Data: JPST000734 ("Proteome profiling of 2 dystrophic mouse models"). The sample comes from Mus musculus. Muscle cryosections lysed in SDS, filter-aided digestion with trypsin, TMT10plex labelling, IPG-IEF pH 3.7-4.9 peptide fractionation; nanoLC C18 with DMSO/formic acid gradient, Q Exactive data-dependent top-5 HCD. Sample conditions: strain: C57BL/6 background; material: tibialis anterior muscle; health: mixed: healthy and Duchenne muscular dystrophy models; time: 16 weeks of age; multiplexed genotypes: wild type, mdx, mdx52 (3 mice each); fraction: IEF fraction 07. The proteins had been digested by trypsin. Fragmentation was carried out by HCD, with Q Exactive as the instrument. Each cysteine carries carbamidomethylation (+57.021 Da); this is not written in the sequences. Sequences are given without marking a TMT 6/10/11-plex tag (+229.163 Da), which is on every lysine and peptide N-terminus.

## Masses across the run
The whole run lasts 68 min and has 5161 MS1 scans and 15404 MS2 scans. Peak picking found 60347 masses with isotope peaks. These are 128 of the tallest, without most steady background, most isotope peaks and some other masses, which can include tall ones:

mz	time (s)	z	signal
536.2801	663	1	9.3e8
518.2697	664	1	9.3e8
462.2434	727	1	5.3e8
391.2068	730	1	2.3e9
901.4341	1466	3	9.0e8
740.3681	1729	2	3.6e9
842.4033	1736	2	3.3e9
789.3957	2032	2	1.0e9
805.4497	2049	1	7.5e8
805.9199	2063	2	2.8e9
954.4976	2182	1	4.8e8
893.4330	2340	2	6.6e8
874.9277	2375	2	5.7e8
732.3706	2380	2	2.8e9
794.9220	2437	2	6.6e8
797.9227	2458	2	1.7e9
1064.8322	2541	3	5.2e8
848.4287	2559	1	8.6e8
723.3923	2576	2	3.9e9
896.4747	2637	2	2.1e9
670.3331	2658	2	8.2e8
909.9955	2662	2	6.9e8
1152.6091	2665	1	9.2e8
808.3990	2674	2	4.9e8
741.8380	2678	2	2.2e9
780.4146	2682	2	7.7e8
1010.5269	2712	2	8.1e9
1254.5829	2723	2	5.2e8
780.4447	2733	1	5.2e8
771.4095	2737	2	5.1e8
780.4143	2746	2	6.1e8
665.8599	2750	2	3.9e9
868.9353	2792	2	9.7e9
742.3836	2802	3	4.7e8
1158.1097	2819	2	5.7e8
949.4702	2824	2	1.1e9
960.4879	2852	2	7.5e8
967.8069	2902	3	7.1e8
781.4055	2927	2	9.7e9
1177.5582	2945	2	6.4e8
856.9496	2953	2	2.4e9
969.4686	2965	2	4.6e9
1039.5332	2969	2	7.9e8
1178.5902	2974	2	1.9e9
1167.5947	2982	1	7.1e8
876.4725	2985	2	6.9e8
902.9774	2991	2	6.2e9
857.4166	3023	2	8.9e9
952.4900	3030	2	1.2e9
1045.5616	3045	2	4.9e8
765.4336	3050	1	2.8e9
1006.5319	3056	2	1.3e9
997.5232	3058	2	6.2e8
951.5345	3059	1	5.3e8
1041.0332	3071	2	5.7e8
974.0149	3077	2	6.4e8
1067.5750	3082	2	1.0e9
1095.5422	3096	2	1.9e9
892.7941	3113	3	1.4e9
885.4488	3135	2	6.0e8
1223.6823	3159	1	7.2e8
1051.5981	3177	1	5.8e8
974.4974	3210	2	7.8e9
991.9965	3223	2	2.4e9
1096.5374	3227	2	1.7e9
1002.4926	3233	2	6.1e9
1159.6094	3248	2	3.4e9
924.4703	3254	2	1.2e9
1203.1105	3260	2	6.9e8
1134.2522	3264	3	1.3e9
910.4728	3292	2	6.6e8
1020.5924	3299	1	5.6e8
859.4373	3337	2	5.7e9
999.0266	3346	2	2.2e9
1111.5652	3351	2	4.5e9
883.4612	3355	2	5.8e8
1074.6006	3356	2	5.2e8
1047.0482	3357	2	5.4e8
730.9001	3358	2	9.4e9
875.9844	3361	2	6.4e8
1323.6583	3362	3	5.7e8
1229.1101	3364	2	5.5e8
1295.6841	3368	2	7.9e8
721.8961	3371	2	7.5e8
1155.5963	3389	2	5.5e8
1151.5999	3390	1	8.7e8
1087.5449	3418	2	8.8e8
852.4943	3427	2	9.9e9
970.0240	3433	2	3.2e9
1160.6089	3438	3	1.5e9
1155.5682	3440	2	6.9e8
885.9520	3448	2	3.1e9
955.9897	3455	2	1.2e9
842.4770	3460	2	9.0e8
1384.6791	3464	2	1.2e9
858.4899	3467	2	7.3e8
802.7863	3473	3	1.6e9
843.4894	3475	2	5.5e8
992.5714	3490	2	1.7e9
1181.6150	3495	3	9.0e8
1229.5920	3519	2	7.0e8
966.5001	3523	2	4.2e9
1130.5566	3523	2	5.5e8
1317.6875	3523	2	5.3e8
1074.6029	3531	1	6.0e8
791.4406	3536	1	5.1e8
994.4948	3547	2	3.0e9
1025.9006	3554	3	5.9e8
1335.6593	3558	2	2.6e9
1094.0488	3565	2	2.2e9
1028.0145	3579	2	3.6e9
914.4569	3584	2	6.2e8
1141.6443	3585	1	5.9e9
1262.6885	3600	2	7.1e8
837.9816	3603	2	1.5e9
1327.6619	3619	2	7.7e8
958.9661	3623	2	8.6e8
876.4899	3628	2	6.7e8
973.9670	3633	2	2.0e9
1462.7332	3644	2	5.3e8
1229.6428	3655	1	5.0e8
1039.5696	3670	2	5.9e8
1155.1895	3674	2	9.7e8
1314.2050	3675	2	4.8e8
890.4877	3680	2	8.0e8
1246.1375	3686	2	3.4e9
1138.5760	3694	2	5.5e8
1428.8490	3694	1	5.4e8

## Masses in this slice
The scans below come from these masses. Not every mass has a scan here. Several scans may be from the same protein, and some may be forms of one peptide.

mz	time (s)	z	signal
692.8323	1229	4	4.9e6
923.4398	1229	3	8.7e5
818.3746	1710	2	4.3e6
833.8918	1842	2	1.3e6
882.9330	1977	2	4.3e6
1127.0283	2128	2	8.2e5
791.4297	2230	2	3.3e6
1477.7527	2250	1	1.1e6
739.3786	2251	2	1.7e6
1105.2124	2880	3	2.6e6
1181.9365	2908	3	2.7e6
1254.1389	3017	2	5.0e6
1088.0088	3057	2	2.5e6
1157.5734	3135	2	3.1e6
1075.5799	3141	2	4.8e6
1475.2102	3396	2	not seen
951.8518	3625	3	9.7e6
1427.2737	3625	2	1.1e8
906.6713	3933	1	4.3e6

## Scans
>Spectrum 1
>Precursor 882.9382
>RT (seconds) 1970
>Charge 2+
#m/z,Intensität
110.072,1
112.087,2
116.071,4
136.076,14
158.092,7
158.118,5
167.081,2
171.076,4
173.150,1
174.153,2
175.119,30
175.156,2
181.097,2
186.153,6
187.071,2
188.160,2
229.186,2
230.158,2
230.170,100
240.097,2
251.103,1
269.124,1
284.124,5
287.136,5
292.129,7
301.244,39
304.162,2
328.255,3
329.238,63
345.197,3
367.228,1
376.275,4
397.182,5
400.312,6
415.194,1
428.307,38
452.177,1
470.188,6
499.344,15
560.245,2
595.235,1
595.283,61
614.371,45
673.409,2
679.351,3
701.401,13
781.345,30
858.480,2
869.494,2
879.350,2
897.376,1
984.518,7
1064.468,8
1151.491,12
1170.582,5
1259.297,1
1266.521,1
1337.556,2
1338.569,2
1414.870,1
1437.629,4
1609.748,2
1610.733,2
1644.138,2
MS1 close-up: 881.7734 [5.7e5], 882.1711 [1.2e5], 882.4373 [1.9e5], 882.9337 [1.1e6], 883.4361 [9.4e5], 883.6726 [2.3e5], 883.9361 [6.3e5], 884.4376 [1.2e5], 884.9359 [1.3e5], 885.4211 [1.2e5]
First choice: VVAN[Deamidated]SPAN[Deamidated]ADYQER, probable
Annotated peaks: 175.119 y1 | 304.162 y2 | 595.283 y4 | 781.345 y6 | 1064.468 y9 | 1151.491 y10 | 1266.521 y11 | 1337.556 y12 | 329.238 b1 | 428.307 b2 | 499.344 b3 | 614.371 b4 | 701.401 b5 | 869.494 b7 | 984.518 b8 | 1170.582 b10 | 158.092 y1-NH3 | 287.136 y2-NH3 | 415.194 y3-NH3 | 879.350 y7-NH3 | 301.244 a1 | 400.312 a2 | 673.409 a5 | 187.071 internal-AN[Deamidated] | 284.124 internal-PAN[Deamidated] | 292.129 internal-YQ | 470.188 internal-PAN[Deamidated]AD | 112.087 immonium R-NH3 | 136.076 immonium Y | 230.170 whole tag | 1338.569 y12 isotope

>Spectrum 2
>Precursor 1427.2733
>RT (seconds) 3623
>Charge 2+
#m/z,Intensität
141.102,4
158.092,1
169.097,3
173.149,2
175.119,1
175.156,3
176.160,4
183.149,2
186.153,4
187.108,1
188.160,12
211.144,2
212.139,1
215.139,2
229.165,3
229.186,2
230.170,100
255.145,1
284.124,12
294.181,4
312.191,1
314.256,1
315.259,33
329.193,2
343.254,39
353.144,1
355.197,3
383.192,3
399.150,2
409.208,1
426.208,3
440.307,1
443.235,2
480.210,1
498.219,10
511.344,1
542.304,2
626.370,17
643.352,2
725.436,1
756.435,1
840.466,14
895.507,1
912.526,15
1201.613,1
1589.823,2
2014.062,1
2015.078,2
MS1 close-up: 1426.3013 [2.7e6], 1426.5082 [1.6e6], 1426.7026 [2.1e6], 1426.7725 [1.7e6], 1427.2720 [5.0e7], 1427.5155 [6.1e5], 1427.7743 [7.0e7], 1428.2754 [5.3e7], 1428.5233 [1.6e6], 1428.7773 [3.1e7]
First choice: IPADVDPLTITSSLSSDGVLTVNGPR, confident
Annotated peaks: 175.119 y1 | 329.193 y3 | 443.235 y4 | 542.304 y5 | 643.352 y6 | 756.435 y7 | 912.526 y9 | 1201.613 y12 | 1589.823 y16 | 343.254 b1 | 440.307 b2 | 511.344 b3 | 626.370 b4 | 725.436 b5 | 840.466 b6 | 158.092 y1-NH3 | 255.145 y2-NH3 | 426.208 y4-NH3 | 895.507 y9-NH3 | 315.259 a1 | 141.102 internal-PA-CO | 169.097 internal-PA | 183.149 internal-PL-CO | 211.144 internal-PL | 215.139 internal-LT | 284.124 internal-PAD | 294.181 internal-PLT-H2O | 312.191 internal-PLT | 383.192 internal-PADV | 498.219 internal-PADVD | 230.170 whole tag

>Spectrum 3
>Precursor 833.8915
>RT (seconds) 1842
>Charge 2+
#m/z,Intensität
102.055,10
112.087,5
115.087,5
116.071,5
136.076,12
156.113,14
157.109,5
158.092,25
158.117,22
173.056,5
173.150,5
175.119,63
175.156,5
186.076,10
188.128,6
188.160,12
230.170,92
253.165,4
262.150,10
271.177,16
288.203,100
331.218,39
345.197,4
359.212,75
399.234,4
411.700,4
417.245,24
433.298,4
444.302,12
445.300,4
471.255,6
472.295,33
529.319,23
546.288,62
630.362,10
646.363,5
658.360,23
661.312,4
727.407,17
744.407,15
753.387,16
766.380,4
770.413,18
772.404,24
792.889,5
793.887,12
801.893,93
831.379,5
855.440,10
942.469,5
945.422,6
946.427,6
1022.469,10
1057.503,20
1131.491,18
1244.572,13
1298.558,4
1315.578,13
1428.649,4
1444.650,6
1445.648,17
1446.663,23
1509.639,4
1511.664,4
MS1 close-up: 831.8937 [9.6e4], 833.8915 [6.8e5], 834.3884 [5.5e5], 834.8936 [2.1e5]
First choice: ELGENM[Oxidation]SDEELR, confident
Annotated peaks: 175.119 y1 | 288.203 y2 | 417.245 y3 | 546.288 y4 | 661.312 y5 | 359.212 b1 | 472.295 b2 | 529.319 b3 | 658.360 b4 | 772.404 b5 | 157.109 y1-H2O | 158.092 y1-NH3 | 271.177 y2-NH3 | 399.234 y3-H2O | 831.379 y7-CH4SO | 945.422 y8-CH4SO | 1131.491 y10-CH4SO | 1244.572 y11-CH4SO | 855.440 b6-CH4SO | 942.469 b7-CH4SO | 1057.503 b8-CH4SO | 1315.578 b10-CH4SO | 331.218 a1 | 444.302 a2 | 630.362 a4 | 744.407 a5 | 801.893 prec-CH4SO++ | 102.055 immonium E | 112.087 immonium R-NH3 | 230.170 whole tag | 946.427 y8-CH4SO isotope

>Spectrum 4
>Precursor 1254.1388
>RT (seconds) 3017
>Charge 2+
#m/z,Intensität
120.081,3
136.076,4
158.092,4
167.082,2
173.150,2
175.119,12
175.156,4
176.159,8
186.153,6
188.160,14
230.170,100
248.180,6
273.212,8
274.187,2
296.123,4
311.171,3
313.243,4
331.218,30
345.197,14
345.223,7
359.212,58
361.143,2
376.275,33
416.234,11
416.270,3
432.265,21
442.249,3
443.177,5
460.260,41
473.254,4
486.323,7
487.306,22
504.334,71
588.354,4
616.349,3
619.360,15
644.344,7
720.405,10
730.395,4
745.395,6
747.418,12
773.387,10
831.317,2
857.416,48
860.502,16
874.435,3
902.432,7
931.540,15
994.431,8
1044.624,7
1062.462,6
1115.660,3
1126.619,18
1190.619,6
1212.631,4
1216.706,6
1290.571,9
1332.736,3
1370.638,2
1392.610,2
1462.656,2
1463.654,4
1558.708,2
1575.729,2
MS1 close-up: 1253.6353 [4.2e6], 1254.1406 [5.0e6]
First choice: ETPSEECLDTALALQDQK via the M+1 peak, confident
Annotated peaks: 376.275 y1 | 504.334 y2 | 619.360 y3 | 747.418 y4 | 860.502 y5 | 931.540 y6 | 1044.624 y7 | 1115.660 y8 | 1216.706 y9 | 359.212 b1 | 460.260 b2 | 644.344 b4 | 773.387 b5 | 902.432 b6 | 1062.462 b7 | 1290.571 b9 | 1462.656 b11 | 1575.729 b12 | 486.323 y2-H2O | 487.306 y2-NH3 | 730.395 y4-NH3 | 442.249 b2-H2O | 331.218 a1 | 432.265 a2 | 616.349 a4 | 745.395 a5 | 874.435 a6 | 443.177 internal-PSEE | 230.170 whole tag | 1463.654 b11 isotope

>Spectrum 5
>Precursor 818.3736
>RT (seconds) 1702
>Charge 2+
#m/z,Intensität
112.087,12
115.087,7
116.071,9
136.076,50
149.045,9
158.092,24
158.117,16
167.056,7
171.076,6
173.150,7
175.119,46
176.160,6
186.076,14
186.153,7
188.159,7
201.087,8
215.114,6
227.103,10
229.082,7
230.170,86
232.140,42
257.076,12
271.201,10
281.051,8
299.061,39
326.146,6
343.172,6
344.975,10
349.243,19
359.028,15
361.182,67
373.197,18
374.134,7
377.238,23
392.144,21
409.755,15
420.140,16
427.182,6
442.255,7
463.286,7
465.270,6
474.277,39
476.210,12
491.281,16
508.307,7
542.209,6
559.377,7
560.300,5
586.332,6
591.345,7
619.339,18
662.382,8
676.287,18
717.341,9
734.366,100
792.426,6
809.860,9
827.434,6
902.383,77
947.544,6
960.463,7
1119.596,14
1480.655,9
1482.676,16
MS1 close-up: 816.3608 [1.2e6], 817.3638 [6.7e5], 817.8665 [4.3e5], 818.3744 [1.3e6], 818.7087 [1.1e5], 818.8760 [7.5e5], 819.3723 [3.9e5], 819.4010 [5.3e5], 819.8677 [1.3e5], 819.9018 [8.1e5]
First choice: FNQDPEAEDEGR, confident
Annotated peaks: 175.119 y1 | 232.140 y2 | 361.182 y3 | 476.210 y4 | 676.287 y6 | 902.383 y8 | 377.238 b1 | 491.281 b2 | 619.339 b3 | 734.366 b4 | 960.463 b6 | 158.092 y1-NH3 | 215.114 y2-NH3 | 343.172 y3-H2O | 717.341 b4-NH3 | 349.243 a1 | 463.286 a2 | 591.345 a3 | 809.860 prec-NH3++ | 201.087 internal-EA | 227.103 internal-PE | 427.182 internal-PEAE | 542.209 internal-PEAED | 112.087 immonium R-NH3 | 230.170 whole tag

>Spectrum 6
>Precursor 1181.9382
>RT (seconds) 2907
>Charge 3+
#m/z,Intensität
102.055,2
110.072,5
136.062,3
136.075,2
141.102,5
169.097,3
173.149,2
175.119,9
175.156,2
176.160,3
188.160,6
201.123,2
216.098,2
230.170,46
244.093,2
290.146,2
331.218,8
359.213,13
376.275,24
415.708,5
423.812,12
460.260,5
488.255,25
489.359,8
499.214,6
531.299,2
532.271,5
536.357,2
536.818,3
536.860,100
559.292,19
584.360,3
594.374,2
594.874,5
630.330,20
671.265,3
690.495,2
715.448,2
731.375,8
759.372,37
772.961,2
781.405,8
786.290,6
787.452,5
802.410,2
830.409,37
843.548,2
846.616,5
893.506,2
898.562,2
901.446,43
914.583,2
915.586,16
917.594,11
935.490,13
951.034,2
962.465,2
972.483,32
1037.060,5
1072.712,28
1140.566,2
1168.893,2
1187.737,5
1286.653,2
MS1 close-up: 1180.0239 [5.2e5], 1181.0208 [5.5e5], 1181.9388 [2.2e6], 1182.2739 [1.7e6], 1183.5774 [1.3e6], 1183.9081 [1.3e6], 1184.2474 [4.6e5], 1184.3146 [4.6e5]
First choice: EEAAEAAAPASQN[Deamidated]GDDLENLEDPEKLK via the M+1 peak, probable
Annotated peaks: 376.275 y1 | 489.359 y2 | 846.616 y3 | 423.812 y3++ | 1072.712 y5 | 536.860 y5++ | 1187.737 y6 | 594.374 y6++ | 951.034 y12++ | 1037.060 y14++ | 359.213 b1 | 488.255 b2 | 559.292 b3 | 630.330 b4 | 759.372 b5 | 830.409 b6 | 901.446 b7 | 972.483 b8 | 1140.566 b10 | 331.218 a1 | 460.260 a2 | 531.299 a3 | 731.375 a5 | 802.410 a6 | 141.102 internal-AP-CO | 169.097 internal-AP | 216.098 internal-SQ | 244.093 internal-QN[Deamidated] | 499.214 internal-PASQN[Deamidated] | 584.360 internal-PEK | 102.055 immonium E | 230.170 whole tag | 594.874 y6++ isotope

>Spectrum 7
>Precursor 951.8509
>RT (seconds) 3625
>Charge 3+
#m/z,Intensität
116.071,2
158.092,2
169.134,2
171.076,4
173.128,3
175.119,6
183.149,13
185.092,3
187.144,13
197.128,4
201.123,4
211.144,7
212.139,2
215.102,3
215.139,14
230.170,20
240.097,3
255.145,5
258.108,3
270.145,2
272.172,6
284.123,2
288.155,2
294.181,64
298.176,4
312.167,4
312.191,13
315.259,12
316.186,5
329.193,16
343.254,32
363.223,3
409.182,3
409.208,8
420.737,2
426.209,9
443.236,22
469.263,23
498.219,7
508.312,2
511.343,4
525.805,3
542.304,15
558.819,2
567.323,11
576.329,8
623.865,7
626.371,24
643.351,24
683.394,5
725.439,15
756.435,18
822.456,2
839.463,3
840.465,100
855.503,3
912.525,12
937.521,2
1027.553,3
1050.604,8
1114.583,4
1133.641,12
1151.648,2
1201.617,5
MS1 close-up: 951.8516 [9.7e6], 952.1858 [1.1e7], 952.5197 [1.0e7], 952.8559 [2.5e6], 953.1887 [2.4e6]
Same neutral mass as scan 2, at another charge and at about the same time. Recurring here: scan 2's y1, y3, y4, y5, y6, y7, y9 and y12.
First choice: IPADVDPLTITSSLSSDGVLTVNGPR, confident
Annotated peaks: 175.119 y1 | 272.172 y2 | 329.193 y3 | 443.236 y4 | 542.304 y5 | 643.351 y6 | 756.435 y7 | 855.503 y8 | 912.525 y9 | 1027.553 y10 | 1114.583 y11 | 1201.617 y12 | 343.254 b1 | 511.343 b3 | 626.371 b4 | 725.439 b5 | 840.465 b6 | 937.521 b7 | 1050.604 b8 | 1151.648 b9 | 158.092 y1-NH3 | 255.145 y2-NH3 | 312.167 y3-NH3 | 426.209 y4-NH3 | 822.456 b6-H2O | 1133.641 b9-H2O | 315.259 a1 | 173.128 internal-SL-CO | 183.149 internal-PL-CO | 187.144 internal-LT-CO | 197.128 internal-LT-H2O | 201.123 internal-SL | 211.144 internal-PL | 215.102 internal-DV | 215.139 internal-LT | 270.145 internal-SSL-H2O | 284.123 internal-PAD | 288.155 internal-SSL | 294.181 internal-PLT-H2O | 298.176 internal-TIT-H2O | 312.191 internal-PLT | 316.186 internal-TIT | 498.219 internal-PADVD | 230.170 whole tag

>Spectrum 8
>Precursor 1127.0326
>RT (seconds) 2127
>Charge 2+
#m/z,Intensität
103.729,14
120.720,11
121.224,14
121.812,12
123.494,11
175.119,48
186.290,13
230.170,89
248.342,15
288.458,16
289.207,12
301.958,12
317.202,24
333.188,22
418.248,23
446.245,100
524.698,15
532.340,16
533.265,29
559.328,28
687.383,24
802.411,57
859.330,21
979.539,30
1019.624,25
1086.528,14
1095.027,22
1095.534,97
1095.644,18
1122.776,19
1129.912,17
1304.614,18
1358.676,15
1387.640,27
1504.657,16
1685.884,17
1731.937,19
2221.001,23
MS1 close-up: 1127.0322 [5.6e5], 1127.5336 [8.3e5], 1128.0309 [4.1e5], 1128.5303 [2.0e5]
First choice: SELQDM[Oxidation]EAQQVSEAESAR, confident
Annotated peaks: 175.119 y1 | 333.188 y3 | 533.265 y5 | 1304.614 y12 | 317.202 b1 | 446.245 b2 | 559.328 b3 | 687.383 b4 | 802.411 b5 | 1086.528 y10-H2O | 1387.640 b10-H2O | 289.207 a1 | 418.248 a2 | 1095.027 prec-CH4SO++ | 230.170 whole tag

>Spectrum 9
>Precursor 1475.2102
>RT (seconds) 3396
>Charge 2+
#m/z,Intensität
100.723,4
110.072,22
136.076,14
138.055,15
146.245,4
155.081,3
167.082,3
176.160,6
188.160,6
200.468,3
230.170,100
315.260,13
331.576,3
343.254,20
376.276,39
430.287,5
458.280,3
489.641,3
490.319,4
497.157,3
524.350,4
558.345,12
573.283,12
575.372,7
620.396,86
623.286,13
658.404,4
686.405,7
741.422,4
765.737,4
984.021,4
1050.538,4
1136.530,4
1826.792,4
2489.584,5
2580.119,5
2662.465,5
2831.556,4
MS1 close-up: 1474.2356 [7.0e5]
First choice: LSQQSYNFDPDACEESLDPFK via the M+1 peak, probable
Annotated peaks: 376.276 y1 | 620.396 y3 | 343.254 b1 | 430.287 b2 | 558.345 b3 | 686.405 b4 | 1050.538 b7 | 315.260 a1 | 658.404 a4 | 136.076 immonium Y | 230.170 whole tag

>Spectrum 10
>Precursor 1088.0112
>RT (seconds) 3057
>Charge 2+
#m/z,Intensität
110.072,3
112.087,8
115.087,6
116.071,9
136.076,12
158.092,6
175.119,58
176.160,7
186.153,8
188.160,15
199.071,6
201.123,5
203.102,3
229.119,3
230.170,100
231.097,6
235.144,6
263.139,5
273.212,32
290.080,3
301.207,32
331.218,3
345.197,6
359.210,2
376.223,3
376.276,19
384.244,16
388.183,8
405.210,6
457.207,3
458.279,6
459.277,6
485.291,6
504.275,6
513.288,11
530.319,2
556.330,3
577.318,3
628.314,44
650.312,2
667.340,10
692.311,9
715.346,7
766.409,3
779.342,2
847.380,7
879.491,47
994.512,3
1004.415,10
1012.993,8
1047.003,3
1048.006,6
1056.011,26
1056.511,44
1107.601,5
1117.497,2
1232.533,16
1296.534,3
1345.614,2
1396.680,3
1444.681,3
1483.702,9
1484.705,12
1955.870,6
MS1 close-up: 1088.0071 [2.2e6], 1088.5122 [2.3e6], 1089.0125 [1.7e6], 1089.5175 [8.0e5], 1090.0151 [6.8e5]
First choice: AM[Oxidation]EDSCELDLVYVTER, confident
Annotated peaks: 175.119 y1 | 405.210 y3 | 504.275 y4 | 667.340 y5 | 766.409 y6 | 879.491 y7 | 994.512 y8 | 1107.601 y9 | 1396.680 y11 | 1483.702 y12 | 301.207 b1 | 692.311 b4 | 779.342 b5 | 1296.534 b9 | 158.092 y1-NH3 | 388.183 y3-NH3 | 650.312 y5-NH3 | 384.244 b2-CH4SO | 513.288 b3-CH4SO | 628.314 b4-CH4SO | 715.346 b5-CH4SO | 1004.415 b7-CH4SO | 1117.497 b8-CH4SO | 1232.533 b9-CH4SO | 1345.614 b10-CH4SO | 1444.681 b11-CH4SO | 273.212 a1 | 1056.011 prec-CH4SO++ | 376.223 internal-LVY | 112.087 immonium R-NH3 | 136.076 immonium Y | 230.170 whole tag | 1056.511 prec-CH4SO++ isotope | 1484.705 y12 isotope

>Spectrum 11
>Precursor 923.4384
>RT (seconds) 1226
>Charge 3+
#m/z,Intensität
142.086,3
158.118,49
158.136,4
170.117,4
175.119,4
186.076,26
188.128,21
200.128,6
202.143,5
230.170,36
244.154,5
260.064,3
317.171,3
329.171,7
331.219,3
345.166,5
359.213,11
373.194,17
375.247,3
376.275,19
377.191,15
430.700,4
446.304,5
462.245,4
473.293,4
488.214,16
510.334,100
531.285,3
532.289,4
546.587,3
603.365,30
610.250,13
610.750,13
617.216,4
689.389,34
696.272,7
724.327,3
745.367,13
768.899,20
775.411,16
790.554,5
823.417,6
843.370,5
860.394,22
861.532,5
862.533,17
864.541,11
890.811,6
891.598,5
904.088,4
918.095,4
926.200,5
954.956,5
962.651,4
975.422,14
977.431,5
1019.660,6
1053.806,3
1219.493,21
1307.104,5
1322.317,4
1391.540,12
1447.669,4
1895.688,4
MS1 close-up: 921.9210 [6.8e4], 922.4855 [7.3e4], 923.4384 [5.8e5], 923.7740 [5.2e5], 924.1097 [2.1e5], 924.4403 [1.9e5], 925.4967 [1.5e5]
First choice: ERDDDDEDGDGDADGATGKK, confident
Annotated peaks: 376.275 y1 | 790.554 y3 | 891.598 y4 | 446.304 y4++ | 1019.660 y6 | 510.334 y6++ | 603.365 y8++ | 689.389 y10++ | 775.411 y12++ | 954.956 y15++ | 359.213 b1 | 745.367 b4 | 860.394 b5 | 430.700 b5++ | 975.422 b6 | 488.214 b6++ | 1219.493 b8 | 610.250 b8++ | 1391.540 b10 | 696.272 b10++ | 843.370 b5-NH3 | 331.219 a1 | 230.170 whole tag | 610.750 b8++ isotope

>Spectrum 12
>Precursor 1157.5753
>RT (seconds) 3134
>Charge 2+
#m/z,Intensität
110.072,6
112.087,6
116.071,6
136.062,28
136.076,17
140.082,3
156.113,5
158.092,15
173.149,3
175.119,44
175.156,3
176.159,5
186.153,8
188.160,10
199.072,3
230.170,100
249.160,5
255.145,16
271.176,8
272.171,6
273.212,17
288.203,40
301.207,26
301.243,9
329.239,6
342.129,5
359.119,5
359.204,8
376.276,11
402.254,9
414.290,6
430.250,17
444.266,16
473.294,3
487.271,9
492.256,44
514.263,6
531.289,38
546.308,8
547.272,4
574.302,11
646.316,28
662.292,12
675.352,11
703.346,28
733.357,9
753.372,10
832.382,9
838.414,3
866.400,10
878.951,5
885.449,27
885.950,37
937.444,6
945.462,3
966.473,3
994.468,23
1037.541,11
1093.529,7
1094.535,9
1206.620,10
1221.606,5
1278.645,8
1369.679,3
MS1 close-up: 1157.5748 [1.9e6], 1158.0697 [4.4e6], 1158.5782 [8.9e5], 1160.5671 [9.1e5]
First choice: AEGSEYQVLYIADDNEIR, confident
Annotated peaks: 175.119 y1 | 288.203 y2 | 531.289 y4 | 646.316 y5 | 832.382 y7 | 945.462 y8 | 1221.606 y10 | 301.207 b1 | 430.250 b2 | 487.271 b3 | 574.302 b4 | 703.346 b5 | 994.468 b7 | 1093.529 b8 | 1206.620 b9 | 1369.679 b10 | 158.092 y1-NH3 | 271.176 y2-NH3 | 514.263 y4-NH3 | 273.212 a1 | 402.254 a2 | 546.308 a4 | 675.352 a5 | 966.473 a7 | 359.119 internal-DNE | 112.087 immonium R-NH3 | 136.076 immonium Y | 230.170 whole tag | 1094.535 b8 isotope

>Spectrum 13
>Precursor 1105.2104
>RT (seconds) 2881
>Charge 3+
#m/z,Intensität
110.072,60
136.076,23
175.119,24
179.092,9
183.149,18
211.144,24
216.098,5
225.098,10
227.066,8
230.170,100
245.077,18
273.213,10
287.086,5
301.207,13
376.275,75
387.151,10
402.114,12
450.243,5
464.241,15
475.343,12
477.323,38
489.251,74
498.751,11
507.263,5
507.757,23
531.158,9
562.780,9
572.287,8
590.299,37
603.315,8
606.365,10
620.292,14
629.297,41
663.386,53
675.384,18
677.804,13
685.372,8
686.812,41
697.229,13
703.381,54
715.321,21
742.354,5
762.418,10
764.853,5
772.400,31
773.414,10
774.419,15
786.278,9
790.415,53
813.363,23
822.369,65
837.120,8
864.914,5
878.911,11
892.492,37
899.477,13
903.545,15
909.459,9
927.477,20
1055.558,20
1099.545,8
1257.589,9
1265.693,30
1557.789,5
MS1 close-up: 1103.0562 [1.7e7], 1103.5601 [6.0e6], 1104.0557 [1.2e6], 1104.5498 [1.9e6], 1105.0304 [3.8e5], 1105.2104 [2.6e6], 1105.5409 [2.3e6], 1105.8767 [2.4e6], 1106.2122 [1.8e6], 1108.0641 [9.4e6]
First choice: GSDTLSHSQDN[Deamidated]GVDIYEPLYTQGETK, confident
Annotated peaks: 376.275 y1 | 477.323 y2 | 606.365 y3 | 663.386 y4 | 892.492 y6 | 1055.558 y7 | 1265.693 y9 | 1557.789 y11 | 489.251 b3 | 590.299 b4 | 703.381 b5 | 790.415 b6 | 927.477 b7 | 464.241 b7++ | 507.757 b8++ | 1257.589 b10 | 629.297 b10++ | 686.812 b11++ | 715.321 b12++ | 764.853 b13++ | 822.369 b14++ | 878.911 b15++ | 774.419 y5-NH3 | 572.287 b4-H2O | 685.372 b5-H2O | 772.400 b6-H2O | 909.459 b7-H2O | 498.751 b8-H2O++ | 562.780 b9-H2O++ | 620.292 b10-H2O++ | 677.804 b11-H2O++ | 813.363 b14-H2O++ | 675.384 a5 | 762.418 a6 | 899.477 a7 | 183.149 internal-PL-CO | 211.144 internal-PL | 216.098 internal-SQ | 225.098 internal-SH | 387.151 internal-DN[Deamidated]GV | 603.315 internal-PLYTQ | 110.072 immonium H | 136.076 immonium Y | 230.170 whole tag

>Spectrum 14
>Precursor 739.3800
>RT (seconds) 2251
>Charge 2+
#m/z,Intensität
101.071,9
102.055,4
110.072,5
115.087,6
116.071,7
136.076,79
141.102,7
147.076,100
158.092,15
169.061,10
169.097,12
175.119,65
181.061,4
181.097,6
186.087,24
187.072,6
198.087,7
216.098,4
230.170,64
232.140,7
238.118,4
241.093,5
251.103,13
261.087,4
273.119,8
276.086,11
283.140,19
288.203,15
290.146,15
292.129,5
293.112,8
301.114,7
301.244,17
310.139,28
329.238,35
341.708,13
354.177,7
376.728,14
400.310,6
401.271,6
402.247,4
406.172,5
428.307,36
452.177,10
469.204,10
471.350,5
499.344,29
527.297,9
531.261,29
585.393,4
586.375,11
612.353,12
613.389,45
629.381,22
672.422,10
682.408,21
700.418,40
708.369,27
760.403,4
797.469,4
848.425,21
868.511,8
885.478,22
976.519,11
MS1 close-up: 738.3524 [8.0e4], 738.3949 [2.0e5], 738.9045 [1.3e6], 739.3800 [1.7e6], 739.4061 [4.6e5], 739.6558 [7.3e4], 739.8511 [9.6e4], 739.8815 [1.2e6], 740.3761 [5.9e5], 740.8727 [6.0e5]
Compared with scan 1, this peptide measures about 287.12 Da lighter. The peaks in common include that scan's b1, b2 and b3.
First choice: VVANSPANADYQ, confident
Annotated peaks: 147.076 y1 | 310.139 y2 | 329.238 b1 | 428.307 b2 | 499.344 b3 | 613.389 b4 | 700.418 b5 | 797.469 b6 | 868.511 b7 | 292.129 y2-H2O | 293.112 y2-NH3 | 682.408 b5-H2O | 301.244 a1 | 400.310 a2 | 471.350 a3 | 585.393 a4 | 672.422 a5 | 141.102 internal-PA-CO | 158.092 internal-AN-CO | 169.097 internal-PA | 186.087 internal-AN | 187.072 internal-AD | 273.119 internal-ANS | 283.140 internal-PAN | 301.114 internal-NAD | 354.177 internal-PANA | 469.204 internal-PANAD | 101.071 immonium Q | 136.076 immonium Y | 230.170 whole tag

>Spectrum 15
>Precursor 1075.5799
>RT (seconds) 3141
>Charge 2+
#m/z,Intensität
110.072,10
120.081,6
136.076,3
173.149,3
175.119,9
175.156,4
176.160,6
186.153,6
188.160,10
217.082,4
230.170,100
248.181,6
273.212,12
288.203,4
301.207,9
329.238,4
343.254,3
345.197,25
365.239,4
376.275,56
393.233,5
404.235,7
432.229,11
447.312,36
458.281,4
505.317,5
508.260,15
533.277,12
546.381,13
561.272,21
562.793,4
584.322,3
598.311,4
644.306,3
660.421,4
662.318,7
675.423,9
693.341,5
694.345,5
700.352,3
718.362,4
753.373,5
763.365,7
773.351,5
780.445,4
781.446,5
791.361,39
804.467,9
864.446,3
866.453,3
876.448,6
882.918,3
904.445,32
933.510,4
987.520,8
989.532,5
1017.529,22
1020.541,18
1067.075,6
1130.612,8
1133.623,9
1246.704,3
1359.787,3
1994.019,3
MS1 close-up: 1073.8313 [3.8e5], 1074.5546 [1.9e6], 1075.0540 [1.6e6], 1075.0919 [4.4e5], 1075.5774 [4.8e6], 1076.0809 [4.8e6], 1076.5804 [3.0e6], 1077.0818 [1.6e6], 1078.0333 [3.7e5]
First choice: DSETELLLSEEEVAK, confident
Annotated peaks: 376.275 y1 | 447.312 y2 | 546.381 y3 | 675.423 y4 | 804.467 y5 | 933.510 y6 | 1020.541 y7 | 1133.623 y8 | 1246.704 y9 | 1359.787 y10 | 345.197 b1 | 432.229 b2 | 561.272 b3 | 662.318 b4 | 791.361 b5 | 904.445 b6 | 1017.529 b7 | 1130.612 b8 | 644.306 b4-H2O | 773.351 b5-H2O | 404.235 a2 | 533.277 a3 | 763.365 a5 | 876.448 a6 | 989.532 a7 | 217.082 internal-SE | 230.170 whole tag

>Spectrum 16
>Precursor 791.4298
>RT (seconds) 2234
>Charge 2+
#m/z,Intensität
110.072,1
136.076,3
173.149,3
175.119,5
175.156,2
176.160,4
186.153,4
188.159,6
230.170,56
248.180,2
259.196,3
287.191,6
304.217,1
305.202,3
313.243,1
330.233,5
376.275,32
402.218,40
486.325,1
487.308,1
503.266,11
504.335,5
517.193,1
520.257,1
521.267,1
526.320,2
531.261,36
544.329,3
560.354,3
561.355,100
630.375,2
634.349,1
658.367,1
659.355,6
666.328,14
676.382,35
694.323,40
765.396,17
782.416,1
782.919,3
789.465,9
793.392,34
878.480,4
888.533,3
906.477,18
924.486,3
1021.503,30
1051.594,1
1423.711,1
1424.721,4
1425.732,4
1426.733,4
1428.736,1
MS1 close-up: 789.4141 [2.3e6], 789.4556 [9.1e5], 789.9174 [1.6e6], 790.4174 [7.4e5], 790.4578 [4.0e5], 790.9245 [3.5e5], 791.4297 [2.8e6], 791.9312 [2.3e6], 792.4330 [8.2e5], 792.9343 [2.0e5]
First choice: GDEYVIN[Deamidated]GQK, confident
Annotated peaks: 376.275 y1 | 504.335 y2 | 561.355 y3 | 676.382 y4 | 789.465 y5 | 888.533 y6 | 1051.594 y7 | 287.191 b1 | 402.218 b2 | 531.261 b3 | 694.323 b4 | 793.392 b5 | 906.477 b6 | 1021.503 b7 | 486.325 y2-H2O | 487.308 y2-NH3 | 544.329 y3-NH3 | 658.367 y4-H2O | 659.355 y4-NH3 | 259.196 a1 | 503.266 a3 | 666.328 a4 | 765.396 a5 | 878.480 a6 | 782.919 prec-NH3++ | 136.076 immonium Y | 230.170 whole tag

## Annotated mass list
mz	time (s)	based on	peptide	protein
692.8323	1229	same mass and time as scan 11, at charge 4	ERDDDDEDGDGDADGATGKK	Metap2
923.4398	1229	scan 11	ERDDDDEDGDGDADGATGKK	Metap2
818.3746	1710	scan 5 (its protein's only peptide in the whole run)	FNQDPEAEDEGR	Ate1 (rests on one peptide)
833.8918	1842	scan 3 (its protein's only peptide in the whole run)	ELGENM[Oxidation]SDEELR	Cetn3 (rests on one peptide)
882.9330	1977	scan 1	VVAN[Deamidated]SPAN[Deamidated]ADYQER	Ldb3 (or a close relative)
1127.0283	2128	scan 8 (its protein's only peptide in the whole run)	SELQDM[Oxidation]EAQQVSEAESAR	Golga5 (rests on one peptide)
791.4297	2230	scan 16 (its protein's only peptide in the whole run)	GDEYVIN[Deamidated]GQK	Acadm (rests on one peptide)
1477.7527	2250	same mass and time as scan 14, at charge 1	VVANSPANADYQ	Ldb3 (or a close relative)
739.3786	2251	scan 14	VVANSPANADYQ	Ldb3 (or a close relative)
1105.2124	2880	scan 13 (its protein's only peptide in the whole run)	GSDTLSHSQDN[Deamidated]GVDIYEPLYTQGETK	Mdga1 (rests on one peptide)
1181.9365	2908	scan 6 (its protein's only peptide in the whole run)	EEAAEAAAPASQN[Deamidated]GDDLENLEDPEKLK via the M+1 peak	Apobec2 (rests on one peptide)
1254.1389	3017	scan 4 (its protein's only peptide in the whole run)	ETPSEECLDTALALQDQK via the M+1 peak	Fbxo40 (rests on one peptide)
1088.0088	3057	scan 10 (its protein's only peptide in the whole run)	AM[Oxidation]EDSCELDLVYVTER	Tns1 (rests on one peptide)
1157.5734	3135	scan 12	AEGSEYQVLYIADDNEIR	Lrp1
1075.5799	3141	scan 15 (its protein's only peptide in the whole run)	DSETELLLSEEEVAK	Ppcs (rests on one peptide)
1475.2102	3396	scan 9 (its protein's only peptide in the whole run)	LSQQSYNFDPDACEESLDPFK via the M+1 peak	Tacc2 (rests on one peptide)
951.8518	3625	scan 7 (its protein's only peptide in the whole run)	IPADVDPLTITSSLSSDGVLTVNGPR	Cryab (rests on one peptide)
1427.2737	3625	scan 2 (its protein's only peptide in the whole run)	IPADVDPLTITSSLSSDGVLTVNGPR	Cryab (rests on one peptide)
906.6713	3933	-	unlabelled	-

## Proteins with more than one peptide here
- Scans 1 and 14: 2 peptides of Isoform 2 of LIM domain-binding protein 3 (Ldb3, Q9JKS4-2). These scans cover residues 108-121 of its 684 residues. Each could also come from a close relative.